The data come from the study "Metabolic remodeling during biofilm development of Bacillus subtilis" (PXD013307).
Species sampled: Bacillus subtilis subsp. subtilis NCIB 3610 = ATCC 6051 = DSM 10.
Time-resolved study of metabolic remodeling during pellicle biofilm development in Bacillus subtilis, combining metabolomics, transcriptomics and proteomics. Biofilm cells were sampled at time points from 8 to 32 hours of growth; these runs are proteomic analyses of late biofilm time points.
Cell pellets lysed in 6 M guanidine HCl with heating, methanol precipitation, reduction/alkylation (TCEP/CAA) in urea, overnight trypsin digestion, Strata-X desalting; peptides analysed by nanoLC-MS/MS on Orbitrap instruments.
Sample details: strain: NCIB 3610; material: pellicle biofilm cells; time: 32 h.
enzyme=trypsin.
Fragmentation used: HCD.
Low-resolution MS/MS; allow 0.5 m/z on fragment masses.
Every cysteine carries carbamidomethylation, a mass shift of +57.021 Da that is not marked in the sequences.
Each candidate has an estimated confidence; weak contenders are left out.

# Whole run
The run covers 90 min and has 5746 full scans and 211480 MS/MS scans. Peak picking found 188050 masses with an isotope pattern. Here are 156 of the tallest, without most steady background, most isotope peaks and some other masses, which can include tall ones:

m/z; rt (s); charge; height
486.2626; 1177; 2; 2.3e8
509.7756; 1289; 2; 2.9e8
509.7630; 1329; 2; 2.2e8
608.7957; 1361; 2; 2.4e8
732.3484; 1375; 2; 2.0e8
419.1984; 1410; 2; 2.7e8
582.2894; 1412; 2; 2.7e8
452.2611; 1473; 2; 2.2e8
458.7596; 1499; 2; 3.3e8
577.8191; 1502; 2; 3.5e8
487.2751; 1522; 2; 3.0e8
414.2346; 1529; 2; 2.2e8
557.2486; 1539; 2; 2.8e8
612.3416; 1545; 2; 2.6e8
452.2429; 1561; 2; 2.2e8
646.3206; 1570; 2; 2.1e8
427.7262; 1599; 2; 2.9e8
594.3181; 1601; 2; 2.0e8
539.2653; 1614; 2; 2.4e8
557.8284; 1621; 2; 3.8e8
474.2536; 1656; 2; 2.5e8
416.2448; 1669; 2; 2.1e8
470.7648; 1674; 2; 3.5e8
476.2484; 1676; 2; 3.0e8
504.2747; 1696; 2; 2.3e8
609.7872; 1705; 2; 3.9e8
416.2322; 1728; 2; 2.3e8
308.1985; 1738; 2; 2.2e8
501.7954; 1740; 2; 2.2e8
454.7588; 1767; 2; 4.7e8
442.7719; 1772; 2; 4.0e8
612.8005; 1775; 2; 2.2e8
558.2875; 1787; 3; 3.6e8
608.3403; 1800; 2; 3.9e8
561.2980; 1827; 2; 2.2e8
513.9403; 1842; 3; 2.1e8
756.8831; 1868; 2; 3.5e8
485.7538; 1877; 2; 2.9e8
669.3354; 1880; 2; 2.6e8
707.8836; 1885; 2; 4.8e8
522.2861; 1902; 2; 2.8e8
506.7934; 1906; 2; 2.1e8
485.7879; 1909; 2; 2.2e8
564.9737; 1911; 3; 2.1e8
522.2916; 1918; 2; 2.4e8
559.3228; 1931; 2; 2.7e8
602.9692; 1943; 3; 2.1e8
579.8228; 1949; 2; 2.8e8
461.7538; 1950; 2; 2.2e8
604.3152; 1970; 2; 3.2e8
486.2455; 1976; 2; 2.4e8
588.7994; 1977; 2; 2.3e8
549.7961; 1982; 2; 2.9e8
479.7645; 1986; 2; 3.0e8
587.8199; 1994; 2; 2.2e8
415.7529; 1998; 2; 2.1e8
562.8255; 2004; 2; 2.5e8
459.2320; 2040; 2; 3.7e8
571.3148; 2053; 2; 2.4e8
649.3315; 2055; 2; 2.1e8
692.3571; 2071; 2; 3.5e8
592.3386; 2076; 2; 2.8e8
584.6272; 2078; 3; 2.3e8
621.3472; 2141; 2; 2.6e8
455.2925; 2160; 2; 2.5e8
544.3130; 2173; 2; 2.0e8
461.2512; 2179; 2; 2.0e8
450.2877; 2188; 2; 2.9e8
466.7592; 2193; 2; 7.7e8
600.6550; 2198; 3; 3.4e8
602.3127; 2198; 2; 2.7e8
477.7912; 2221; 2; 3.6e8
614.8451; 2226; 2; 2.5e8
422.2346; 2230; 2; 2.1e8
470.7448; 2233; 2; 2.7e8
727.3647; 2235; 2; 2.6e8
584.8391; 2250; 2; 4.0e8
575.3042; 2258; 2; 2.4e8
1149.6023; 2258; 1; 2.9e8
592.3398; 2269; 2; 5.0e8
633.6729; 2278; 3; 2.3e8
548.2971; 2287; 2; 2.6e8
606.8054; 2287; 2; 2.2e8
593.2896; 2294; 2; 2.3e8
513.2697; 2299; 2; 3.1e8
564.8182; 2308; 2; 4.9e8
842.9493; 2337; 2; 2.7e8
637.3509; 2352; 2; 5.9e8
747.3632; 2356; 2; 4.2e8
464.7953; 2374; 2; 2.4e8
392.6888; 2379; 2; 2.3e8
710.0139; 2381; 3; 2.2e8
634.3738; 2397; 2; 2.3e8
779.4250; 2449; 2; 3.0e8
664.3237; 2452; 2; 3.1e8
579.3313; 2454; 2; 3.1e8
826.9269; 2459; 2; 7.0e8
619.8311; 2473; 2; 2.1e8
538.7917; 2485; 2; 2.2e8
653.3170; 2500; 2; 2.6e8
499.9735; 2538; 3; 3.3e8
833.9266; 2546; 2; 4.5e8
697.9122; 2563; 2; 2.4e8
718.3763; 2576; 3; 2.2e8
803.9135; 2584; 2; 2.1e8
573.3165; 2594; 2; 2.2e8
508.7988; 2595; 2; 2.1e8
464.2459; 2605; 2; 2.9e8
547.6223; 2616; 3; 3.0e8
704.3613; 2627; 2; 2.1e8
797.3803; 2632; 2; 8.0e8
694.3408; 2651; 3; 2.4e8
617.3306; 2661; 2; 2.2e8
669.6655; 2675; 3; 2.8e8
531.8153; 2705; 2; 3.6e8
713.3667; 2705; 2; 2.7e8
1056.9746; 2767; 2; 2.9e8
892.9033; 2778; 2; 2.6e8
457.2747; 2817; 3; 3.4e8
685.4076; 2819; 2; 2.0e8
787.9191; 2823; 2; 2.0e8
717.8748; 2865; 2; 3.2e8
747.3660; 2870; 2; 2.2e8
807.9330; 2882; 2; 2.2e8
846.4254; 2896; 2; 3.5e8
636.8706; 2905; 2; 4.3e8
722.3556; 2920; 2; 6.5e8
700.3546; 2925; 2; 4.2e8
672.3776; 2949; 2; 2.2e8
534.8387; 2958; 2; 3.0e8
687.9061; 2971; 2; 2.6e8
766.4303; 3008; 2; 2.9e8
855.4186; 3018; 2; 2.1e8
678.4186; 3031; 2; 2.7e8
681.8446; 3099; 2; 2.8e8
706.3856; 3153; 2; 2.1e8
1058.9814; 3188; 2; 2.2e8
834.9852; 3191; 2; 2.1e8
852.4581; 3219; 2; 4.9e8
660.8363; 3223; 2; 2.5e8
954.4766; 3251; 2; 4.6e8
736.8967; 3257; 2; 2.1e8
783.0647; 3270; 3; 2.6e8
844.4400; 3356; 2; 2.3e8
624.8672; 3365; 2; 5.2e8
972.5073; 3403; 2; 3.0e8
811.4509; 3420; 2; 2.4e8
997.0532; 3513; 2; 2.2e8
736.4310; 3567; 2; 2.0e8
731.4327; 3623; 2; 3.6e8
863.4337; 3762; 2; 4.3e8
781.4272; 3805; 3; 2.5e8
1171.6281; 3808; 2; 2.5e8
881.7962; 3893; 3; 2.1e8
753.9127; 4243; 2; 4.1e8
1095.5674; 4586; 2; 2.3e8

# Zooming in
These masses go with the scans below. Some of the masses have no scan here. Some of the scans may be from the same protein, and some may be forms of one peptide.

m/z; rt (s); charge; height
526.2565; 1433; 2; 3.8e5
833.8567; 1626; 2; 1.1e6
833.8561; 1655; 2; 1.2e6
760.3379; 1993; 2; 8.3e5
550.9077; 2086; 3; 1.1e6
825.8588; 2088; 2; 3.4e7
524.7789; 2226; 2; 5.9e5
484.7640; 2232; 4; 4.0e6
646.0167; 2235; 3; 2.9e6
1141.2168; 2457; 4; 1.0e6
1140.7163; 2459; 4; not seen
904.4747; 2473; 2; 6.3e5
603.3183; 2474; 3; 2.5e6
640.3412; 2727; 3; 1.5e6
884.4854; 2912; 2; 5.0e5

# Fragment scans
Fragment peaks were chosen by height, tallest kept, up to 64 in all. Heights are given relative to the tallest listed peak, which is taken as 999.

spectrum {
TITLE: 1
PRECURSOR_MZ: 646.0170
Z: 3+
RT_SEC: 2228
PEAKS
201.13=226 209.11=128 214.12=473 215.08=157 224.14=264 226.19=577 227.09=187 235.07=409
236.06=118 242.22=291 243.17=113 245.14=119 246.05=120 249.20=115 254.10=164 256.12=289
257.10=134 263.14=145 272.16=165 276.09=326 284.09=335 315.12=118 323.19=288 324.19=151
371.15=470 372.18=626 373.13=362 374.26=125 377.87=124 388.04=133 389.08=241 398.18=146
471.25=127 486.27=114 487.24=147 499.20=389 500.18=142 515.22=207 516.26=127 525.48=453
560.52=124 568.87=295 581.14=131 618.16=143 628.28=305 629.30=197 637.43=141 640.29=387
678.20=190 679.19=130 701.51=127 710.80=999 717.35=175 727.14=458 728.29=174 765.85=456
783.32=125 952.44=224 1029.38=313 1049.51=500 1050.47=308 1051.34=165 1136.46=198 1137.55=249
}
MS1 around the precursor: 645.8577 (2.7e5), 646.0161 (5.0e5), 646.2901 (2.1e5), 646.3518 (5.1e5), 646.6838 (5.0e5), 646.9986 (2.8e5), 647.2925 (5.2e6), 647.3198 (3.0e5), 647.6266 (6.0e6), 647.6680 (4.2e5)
Likeliest peptide: QLFQPWSPPKPEEPKK
Match probability: 0.99
Protein: SpoIVD-associated factor A (safA, O32062)
Peaks accounted for:
- 372.18: y3
- 727.14: y6
- 952.44: y8
- 1049.51: y9
- 525.48: y9++
- 1136.46: y10
- 568.87: y10++
- 710.80: y12++
- 242.22: b2
- 389.08: b3
- 224.14: b2-H2O
- 371.15: b3-H2O
- 499.20: b4-H2O
- 214.12: a2
- 783.32: b6-NH3 or b13++
- 640.29: prec-H2O+++
- 728.29: y6 isotope
- 1050.47: y9 isotope

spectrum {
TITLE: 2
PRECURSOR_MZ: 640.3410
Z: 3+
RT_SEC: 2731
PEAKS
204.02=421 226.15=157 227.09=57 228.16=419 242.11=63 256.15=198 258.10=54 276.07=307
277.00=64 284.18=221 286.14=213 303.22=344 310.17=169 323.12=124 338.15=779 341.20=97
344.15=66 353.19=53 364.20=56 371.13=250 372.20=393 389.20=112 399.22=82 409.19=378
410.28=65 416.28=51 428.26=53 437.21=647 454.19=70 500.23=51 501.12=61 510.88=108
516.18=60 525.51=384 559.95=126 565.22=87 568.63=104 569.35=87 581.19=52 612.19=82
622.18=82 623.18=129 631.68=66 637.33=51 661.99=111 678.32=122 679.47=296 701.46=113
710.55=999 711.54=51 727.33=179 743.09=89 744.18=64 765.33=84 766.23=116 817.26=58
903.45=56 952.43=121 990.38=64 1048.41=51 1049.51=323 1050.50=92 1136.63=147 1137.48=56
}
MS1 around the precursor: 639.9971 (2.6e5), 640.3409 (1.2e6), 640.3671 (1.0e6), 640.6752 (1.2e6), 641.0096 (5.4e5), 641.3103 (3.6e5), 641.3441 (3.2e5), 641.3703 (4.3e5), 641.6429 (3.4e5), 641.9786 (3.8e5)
Compared with scan 1, the neutral mass is about 17.03 Da lighter. Recurring here: scan 1's y3, y6, y8, y9, y9++, y10, y10++ and y12++.
Likeliest peptide: [-17.0265]-QLFQPWSPPKPEEPKK
Match probability: 0.99
Protein: SpoIVD-associated factor A (safA, O32062)
Peaks accounted for:
- 372.20: y3
- 501.12: y4
- 727.33: y6
- 364.20: y6++
- 428.26: y7++
- 952.43: y8
- 1049.51: y9
- 525.51: y9++
- 1136.63: y10
- 568.63: y10++
- 661.99: y11++
- 710.55: y12++
- 500.23: b4
- 258.10: y2-NH3
- 612.19: y5-H2O
- 344.15: a3
- 701.46: y12-H2O++ or b12-NH3++
- 1050.50: y9 isotope
- 1137.48: y10 isotope

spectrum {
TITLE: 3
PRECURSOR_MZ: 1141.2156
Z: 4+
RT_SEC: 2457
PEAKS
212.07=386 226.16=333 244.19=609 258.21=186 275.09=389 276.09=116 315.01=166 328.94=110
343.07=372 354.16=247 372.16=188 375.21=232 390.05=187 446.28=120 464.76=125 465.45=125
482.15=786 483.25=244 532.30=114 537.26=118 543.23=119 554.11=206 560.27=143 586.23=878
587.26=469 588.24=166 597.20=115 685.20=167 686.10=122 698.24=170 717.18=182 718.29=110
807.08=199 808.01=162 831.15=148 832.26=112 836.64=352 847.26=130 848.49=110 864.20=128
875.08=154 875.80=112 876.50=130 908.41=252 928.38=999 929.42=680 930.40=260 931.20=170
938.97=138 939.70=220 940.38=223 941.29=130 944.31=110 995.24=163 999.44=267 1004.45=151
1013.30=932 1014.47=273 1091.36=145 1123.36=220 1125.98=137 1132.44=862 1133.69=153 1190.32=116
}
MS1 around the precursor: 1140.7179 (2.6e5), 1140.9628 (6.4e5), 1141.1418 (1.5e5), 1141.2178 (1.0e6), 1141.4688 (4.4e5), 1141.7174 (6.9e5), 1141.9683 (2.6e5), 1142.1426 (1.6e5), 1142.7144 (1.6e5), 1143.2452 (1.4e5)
Likeliest peptide: HHDGNMDHMYHMQDQFPQQEAMSNMENANYPNMPNMPK with an M+2 precursor
Match probability: 0.50
Could also be: HHDGNMDHMYHMQ[+0.9840]DQFPQQEAMSNMENANYPNMPNMPK with an M+1 precursor (0.15); HHDGNMDHMYHMQDQ[+0.9840]FPQQEAMSNMENANYPNMPNMPK with an M+1 precursor (0.10); HHDGN[+0.9840]MDHMYHMQDQFPQQEAMSNMENANYPNMPNMPK with an M+1 precursor (0.05)
Deamidation and a 13C precursor both add about 1 Da.
Protein: SpoIVD-associated factor A (safA, O32062), if the peptide is right
Peaks accounted for, taking the likeliest candidate:
- 244.19: y2
- 375.21: y3
- 586.23: y5
- 717.18: y6
- 928.38: y8
- 464.76: y8++
- 1091.36: y9
- 275.09: b2
- 390.05: b3
- 944.31: b8
- 1013.30: b16++
- 836.64: b20+++
- 226.16: y2-H2O
- 372.16: b3-H2O
- 543.23: b5-H2O
- 718.29: y6 isotope
- 929.42: y8 isotope

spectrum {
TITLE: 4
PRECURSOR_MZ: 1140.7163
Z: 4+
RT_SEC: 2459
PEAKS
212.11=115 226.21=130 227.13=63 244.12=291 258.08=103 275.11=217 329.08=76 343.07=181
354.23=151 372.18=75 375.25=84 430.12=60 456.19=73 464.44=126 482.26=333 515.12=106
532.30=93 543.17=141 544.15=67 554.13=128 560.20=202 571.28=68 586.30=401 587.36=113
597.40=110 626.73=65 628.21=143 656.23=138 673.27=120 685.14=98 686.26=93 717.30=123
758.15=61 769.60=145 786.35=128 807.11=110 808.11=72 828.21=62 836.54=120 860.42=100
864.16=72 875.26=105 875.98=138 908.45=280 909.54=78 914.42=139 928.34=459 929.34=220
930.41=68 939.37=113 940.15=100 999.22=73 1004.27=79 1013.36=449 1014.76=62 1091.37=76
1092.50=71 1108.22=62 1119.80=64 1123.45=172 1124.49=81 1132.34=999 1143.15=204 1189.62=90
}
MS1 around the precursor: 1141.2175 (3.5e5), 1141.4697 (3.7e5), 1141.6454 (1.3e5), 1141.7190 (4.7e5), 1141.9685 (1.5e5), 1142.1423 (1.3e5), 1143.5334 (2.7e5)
Likeliest peptide: HHDGNMDHMYHMQDQFPQQEAMSNMENANYPNMPNMPK
Match probability: 0.90
Protein: SpoIVD-associated factor A (safA, O32062)
Peaks accounted for:
- 244.12: y2
- 375.25: y3
- 586.30: y5
- 717.30: y6
- 928.34: y8
- 1091.37: y9
- 1108.22: y28+++
- 275.11: b2
- 807.11: b7
- 875.26: b14++
- 939.37: b15++
- 1013.36: b16++
- 1189.62: b19++
- 836.54: b20+++
- 226.21: y2-H2O
- 372.18: b3-H2O
- 430.12: b4-NH3
- 543.17: b5-H2O
- 587.36: y5 isotope
- 808.11: b7 isotope
- 929.34: y8 isotope

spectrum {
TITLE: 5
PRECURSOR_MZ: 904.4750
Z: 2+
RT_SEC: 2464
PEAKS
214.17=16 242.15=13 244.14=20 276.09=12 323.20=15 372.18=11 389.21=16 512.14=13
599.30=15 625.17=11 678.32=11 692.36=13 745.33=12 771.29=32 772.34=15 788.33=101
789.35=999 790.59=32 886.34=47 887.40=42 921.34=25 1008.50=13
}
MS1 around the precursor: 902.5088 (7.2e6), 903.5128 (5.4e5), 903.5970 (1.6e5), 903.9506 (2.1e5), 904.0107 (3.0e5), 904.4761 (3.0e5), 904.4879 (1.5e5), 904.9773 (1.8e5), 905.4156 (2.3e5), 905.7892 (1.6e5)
Against scan 1, the neutral mass is about 128.09 Da lighter. Recurring here: scan 1's b2 and b3. Shifted by that mass: that scan's y3 to 244.14 (y2 here), y6 to 599.30 (y5 here), y9 to 921.34 (y8 here).
Likeliest peptide: QLFQPWSPPKPEEPK
Match probability: 0.90
Protein: SpoIVD-associated factor A (safA, O32062)
Peaks accounted for:
- 244.14: y2
- 599.30: y5
- 921.34: y8
- 242.15: b2
- 389.21: b3
- 887.40: b7
- 372.18: b3-NH3
- 214.17: a2

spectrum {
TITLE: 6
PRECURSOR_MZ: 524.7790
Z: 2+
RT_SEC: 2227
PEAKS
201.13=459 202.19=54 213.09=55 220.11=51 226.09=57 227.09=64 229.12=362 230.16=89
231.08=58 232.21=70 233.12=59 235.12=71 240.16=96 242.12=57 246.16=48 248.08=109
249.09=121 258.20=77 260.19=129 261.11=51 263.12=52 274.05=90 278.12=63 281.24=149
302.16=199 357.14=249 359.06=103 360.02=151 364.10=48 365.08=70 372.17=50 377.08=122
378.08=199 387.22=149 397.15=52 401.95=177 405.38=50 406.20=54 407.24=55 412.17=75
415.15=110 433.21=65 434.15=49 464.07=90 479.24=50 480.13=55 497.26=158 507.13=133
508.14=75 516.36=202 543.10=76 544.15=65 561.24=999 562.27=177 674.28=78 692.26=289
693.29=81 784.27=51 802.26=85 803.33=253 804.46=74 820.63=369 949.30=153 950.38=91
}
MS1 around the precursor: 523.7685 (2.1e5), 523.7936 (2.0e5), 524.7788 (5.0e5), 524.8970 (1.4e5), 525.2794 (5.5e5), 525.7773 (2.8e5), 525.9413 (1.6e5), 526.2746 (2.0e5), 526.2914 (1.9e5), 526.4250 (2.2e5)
Likeliest peptide: VEQMPGFIK
Match probability: 0.99
Protein: Uncharacterized protein YwnF (ywnF, P71041)
Peaks accounted for:
- 260.19: y2
- 407.24: y3
- 464.07: y4
- 561.24: y5
- 281.24: y5++
- 692.26: y6
- 820.63: y7
- 949.30: y8
- 229.12: b2
- 357.14: b3
- 242.12: y2-H2O
- 803.33: y7-NH3
- 201.13: a2
- 562.27: y5 isotope
- 693.29: y6 isotope
- 804.46: y7-NH3 isotope
- 950.38: y8 isotope

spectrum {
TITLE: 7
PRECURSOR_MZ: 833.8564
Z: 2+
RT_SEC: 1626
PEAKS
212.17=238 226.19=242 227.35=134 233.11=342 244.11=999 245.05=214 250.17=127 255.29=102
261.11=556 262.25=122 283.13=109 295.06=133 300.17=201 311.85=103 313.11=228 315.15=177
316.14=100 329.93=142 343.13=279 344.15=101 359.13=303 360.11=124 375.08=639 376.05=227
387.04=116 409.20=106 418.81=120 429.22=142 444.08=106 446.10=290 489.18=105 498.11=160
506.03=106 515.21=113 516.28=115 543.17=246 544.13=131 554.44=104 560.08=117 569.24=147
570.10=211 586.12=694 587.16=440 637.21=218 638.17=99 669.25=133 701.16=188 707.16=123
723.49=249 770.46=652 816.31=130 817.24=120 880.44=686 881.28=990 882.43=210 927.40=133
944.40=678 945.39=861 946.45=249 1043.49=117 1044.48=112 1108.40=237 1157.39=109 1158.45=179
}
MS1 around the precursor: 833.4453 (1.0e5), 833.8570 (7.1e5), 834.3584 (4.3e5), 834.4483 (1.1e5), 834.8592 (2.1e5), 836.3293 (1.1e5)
Likeliest peptide: MENANYPNM[+15.9949]PNMPK
Match probability: 0.98
Protein: SpoIVD-associated factor A (safA, O32062)
Peaks accounted for:
- 244.11: y2
- 489.18: y4
- 586.12: y5
- 944.40: y8
- 554.44: y9++
- 261.11: b2
- 446.10: b4
- 560.08: b5
- 226.19: y2-H2O
- 569.24: y5-NH3
- 927.40: y8-NH3
- 543.17: b5-NH3
- 233.11: a2
- 375.08: b3 or y3

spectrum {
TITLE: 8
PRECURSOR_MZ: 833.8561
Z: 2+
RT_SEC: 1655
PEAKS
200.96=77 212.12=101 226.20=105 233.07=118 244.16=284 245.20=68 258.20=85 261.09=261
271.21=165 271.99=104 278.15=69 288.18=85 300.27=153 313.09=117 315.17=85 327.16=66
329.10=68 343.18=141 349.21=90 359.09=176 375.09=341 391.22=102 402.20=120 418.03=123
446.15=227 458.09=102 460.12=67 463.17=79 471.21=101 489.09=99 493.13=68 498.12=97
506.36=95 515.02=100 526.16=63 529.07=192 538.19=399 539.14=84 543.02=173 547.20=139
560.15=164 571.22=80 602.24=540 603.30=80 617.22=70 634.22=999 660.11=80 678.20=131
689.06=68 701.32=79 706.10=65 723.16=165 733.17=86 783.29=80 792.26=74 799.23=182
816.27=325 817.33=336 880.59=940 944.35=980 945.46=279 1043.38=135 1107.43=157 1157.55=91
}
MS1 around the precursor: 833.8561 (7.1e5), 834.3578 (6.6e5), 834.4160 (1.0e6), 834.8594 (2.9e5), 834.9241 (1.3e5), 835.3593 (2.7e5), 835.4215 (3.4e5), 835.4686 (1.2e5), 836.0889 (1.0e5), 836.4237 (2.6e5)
Same precursor as scan 7 and at about the same time. A modification may sit on another residue here, which would move the fragments between the two sites. The peaks in common include that scan's b2, b4, b5, y2 and y8.
Likeliest peptide: MENANYPNMPNM[+15.9949]PK
Match probability: 0.99
Protein: SpoIVD-associated factor A (safA, O32062)
Peaks accounted for:
- 244.16: y2
- 391.22: y3
- 602.24: y5
- 733.17: y6
- 944.35: y8
- 1107.43: y9
- 261.09: b2
- 375.09: b3
- 446.15: b4
- 560.15: b5
- 723.16: b6
- 226.20: y2-H2O
- 706.10: b6-NH3
- 233.07: a2
- 418.03: a4
- 792.26: a7
- 603.30: y5 isotope
- 945.46: y8 isotope

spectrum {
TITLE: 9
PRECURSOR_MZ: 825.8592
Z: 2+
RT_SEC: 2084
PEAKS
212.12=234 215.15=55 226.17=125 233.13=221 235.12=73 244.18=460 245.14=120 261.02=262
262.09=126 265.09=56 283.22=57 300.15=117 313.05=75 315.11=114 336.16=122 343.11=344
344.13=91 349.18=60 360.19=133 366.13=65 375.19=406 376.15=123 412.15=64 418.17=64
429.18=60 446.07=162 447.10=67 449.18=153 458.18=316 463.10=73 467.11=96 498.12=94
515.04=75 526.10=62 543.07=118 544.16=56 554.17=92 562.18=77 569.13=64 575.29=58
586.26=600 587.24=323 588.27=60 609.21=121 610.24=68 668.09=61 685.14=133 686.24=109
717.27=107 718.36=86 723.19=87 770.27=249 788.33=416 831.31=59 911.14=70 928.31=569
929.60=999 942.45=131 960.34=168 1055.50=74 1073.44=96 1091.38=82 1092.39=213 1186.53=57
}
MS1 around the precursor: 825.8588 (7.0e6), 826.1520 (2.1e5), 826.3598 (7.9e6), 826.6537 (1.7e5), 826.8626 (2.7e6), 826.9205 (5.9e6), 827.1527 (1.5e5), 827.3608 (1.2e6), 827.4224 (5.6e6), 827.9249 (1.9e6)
Against scan 8, the neutral mass is about 15.99 Da lighter. The peaks in common include scan 8's b2, b4, b6 and y2. Moved by the same mass: scan 8's y5 to 586.26, y6 to 717.27, y8 to 928.31, y9 to 1091.38.
Likeliest peptide: MENANYPNMPNMPK
Match probability: 0.99
Protein: SpoIVD-associated factor A (safA, O32062)
Peaks accounted for:
- 244.18: y2
- 586.26: y5
- 717.27: y6
- 831.31: y7
- 928.31: y8
- 1091.38: y9
- 261.02: b2
- 446.07: b4
- 723.19: b6
- 226.17: y2-H2O
- 569.13: y5-NH3
- 429.18: b4-NH3
- 543.07: b5-NH3
- 233.13: a2
- 418.17: a4
- 375.19: y3 or b3
- 447.10: b4 isotope
- 544.16: b5-NH3 isotope

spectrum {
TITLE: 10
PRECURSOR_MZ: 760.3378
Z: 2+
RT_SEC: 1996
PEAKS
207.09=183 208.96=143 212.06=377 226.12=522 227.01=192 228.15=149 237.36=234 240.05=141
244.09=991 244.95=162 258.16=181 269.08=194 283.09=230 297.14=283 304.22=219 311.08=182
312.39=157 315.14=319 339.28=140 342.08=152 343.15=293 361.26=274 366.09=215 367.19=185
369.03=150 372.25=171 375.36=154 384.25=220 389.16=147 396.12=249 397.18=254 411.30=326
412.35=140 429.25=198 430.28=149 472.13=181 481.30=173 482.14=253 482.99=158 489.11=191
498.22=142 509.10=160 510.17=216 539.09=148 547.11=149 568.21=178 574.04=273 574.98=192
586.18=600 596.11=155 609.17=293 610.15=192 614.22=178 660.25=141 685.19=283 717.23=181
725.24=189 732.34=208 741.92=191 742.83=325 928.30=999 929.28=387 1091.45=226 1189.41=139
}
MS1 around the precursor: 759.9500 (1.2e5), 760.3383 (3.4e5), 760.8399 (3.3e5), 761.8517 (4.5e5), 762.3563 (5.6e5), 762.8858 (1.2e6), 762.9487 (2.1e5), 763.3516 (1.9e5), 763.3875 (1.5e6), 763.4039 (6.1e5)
Against scan 9, the neutral mass is about 131.04 Da lighter. Shared peaks include scan 9's y5, y6, y8 and y9. Moved by the same mass: scan 9's b4 to 315.14 (b3 here).
Likeliest peptide: ENANYPNMPNMPK
Match probability: 0.99
Protein: SpoIVD-associated factor A (safA, O32062)
Peaks accounted for:
- 375.36: y3
- 489.11: y4
- 586.18: y5
- 717.23: y6
- 928.30: y8
- 1091.45: y9
- 315.14: b3
- 429.25: b4
- 472.13: y4-NH3
- 568.21: y5-H2O
- 297.14: b3-H2O
- 411.30: b4-H2O
- 574.04: b5-H2O
- 226.12: y2-H2O or b2-H2O
- 244.09: y2 or b2
- 929.28: y8 isotope

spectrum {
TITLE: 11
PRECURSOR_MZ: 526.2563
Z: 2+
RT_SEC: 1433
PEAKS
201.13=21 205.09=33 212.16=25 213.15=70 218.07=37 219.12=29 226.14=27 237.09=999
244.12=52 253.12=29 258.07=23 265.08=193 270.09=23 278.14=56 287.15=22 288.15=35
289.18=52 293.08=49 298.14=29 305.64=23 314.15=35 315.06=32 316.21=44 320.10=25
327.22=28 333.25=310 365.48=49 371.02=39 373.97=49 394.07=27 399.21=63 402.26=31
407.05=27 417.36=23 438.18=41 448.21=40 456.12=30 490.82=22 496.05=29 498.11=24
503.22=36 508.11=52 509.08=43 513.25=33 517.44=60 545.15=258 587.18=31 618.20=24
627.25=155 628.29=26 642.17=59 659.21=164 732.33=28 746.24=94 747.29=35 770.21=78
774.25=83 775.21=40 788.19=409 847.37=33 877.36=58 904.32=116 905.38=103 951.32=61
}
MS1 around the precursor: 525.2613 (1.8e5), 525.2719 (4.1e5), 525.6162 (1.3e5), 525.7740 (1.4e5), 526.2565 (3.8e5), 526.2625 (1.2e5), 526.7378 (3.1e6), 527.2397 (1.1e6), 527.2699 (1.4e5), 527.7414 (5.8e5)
Likeliest peptide: FGDNDTLAAK
Match probability: 0.90
Protein: Glutamate 5-kinase 2 (proJ, O07509)
Peaks accounted for:
- 218.07: y2
- 289.18: y3
- 402.26: y4
- 503.22: y5
- 732.33: y7
- 847.37: y8
- 904.32: y9
- 205.09: b2
- 320.10: b3
- 201.13: y2-NH3
- 746.24: b7-NH3
- 747.29: b7-NH3 isotope

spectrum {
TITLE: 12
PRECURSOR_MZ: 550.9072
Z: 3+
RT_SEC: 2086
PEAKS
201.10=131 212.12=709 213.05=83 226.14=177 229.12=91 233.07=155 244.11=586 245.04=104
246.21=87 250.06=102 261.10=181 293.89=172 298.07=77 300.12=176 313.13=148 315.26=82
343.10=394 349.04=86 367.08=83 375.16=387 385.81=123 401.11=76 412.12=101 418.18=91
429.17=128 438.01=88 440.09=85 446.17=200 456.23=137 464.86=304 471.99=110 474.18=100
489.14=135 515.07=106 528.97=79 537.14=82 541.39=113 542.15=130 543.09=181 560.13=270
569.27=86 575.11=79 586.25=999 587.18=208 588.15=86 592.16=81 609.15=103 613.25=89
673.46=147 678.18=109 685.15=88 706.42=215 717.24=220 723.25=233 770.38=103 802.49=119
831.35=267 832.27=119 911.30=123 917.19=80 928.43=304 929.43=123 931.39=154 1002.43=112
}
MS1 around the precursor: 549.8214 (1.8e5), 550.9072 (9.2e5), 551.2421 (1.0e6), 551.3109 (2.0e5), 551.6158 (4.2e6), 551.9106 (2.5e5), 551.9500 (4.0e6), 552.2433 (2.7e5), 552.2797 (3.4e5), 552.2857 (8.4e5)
Same neutral mass as scan 9, in a different charge state and at about the same time. Recurring here: that scan's b2, b4, b6, y2, y5, y6, y7 and y8.
Likeliest peptide: MENANYPNMPNMPK
Match probability: 0.99
Protein: SpoIVD-associated factor A (safA, O32062)
Peaks accounted for:
- 244.11: y2
- 375.16: y3
- 489.14: y4
- 586.25: y5
- 717.24: y6
- 831.35: y7
- 928.43: y8
- 464.86: y8++
- 261.10: b2
- 446.17: b4
- 560.13: b5
- 723.25: b6
- 226.14: y2-H2O
- 569.27: y5-NH3
- 542.15: b5-H2O
- 233.07: a2
- 418.18: a4
- 587.18: y5 isotope
- 832.27: y7 isotope
- 929.43: y8 isotope

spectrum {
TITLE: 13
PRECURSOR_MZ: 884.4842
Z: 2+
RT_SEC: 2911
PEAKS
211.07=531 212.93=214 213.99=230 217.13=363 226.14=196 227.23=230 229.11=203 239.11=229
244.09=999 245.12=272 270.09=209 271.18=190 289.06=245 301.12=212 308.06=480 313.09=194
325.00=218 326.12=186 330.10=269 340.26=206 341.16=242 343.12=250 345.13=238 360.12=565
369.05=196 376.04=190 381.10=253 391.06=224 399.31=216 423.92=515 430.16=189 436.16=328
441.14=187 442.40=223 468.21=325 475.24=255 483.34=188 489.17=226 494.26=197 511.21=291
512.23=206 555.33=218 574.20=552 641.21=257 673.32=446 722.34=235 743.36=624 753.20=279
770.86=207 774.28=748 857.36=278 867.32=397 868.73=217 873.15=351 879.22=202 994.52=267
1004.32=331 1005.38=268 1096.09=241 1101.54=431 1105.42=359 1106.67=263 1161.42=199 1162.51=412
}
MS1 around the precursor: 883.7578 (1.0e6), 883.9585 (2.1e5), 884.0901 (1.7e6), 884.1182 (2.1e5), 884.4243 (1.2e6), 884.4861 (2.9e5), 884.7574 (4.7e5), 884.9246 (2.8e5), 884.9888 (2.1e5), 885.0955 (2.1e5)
Likeliest peptide: GIIPIINENDTVTVNR
Match probability: 0.90
Protein: Glutamate 5-kinase 2 (proJ, O07509)
Peaks accounted for:
- 289.06: y2
- 489.17: y4
- 1161.42: y10
- 743.36: y13++
- 381.10: b4
- 494.26: b5

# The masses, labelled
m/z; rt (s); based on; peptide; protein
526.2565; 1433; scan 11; FGDNDTLAAK; proJ
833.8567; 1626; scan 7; MENANYPNM[+15.9949]PNMPK; safA
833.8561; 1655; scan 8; MENANYPNMPNM[+15.9949]PK; safA
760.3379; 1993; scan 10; ENANYPNMPNMPK; safA
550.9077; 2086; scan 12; MENANYPNMPNMPK; safA
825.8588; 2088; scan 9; MENANYPNMPNMPK; safA
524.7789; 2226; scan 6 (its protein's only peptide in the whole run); VEQMPGFIK; ywnF (rests on one peptide)
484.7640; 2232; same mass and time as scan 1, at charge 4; QLFQPWSPPKPEEPKK; safA
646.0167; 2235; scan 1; QLFQPWSPPKPEEPKK; safA
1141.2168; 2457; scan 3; HHDGNMDHMYHMQDQFPQQEAMSNMENANYPNMPNMPK with an M+2 precursor (uncertain); safA, if the peptide is right
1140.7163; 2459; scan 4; HHDGNMDHMYHMQDQFPQQEAMSNMENANYPNMPNMPK; safA
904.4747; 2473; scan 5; QLFQPWSPPKPEEPK; safA
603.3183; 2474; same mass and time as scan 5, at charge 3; QLFQPWSPPKPEEPK; safA
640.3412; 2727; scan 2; [-17.0265]-QLFQPWSPPKPEEPKK; safA
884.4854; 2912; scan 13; GIIPIINENDTVTVNR; proJ

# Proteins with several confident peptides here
- Scans 1, 2, 4, 5, 7, 8, 9, 10 and 12: 5 peptides of SpoIVD-associated factor A (safA, O32062). These scans cover residues 124-177 of its 387 residues. Scan 3 may belong here too.
- Scans 11 and 13: 2 peptides of Glutamate 5-kinase 2 (proJ, O07509). These scans cover residues 131-146 and 149-158 of its 371 residues.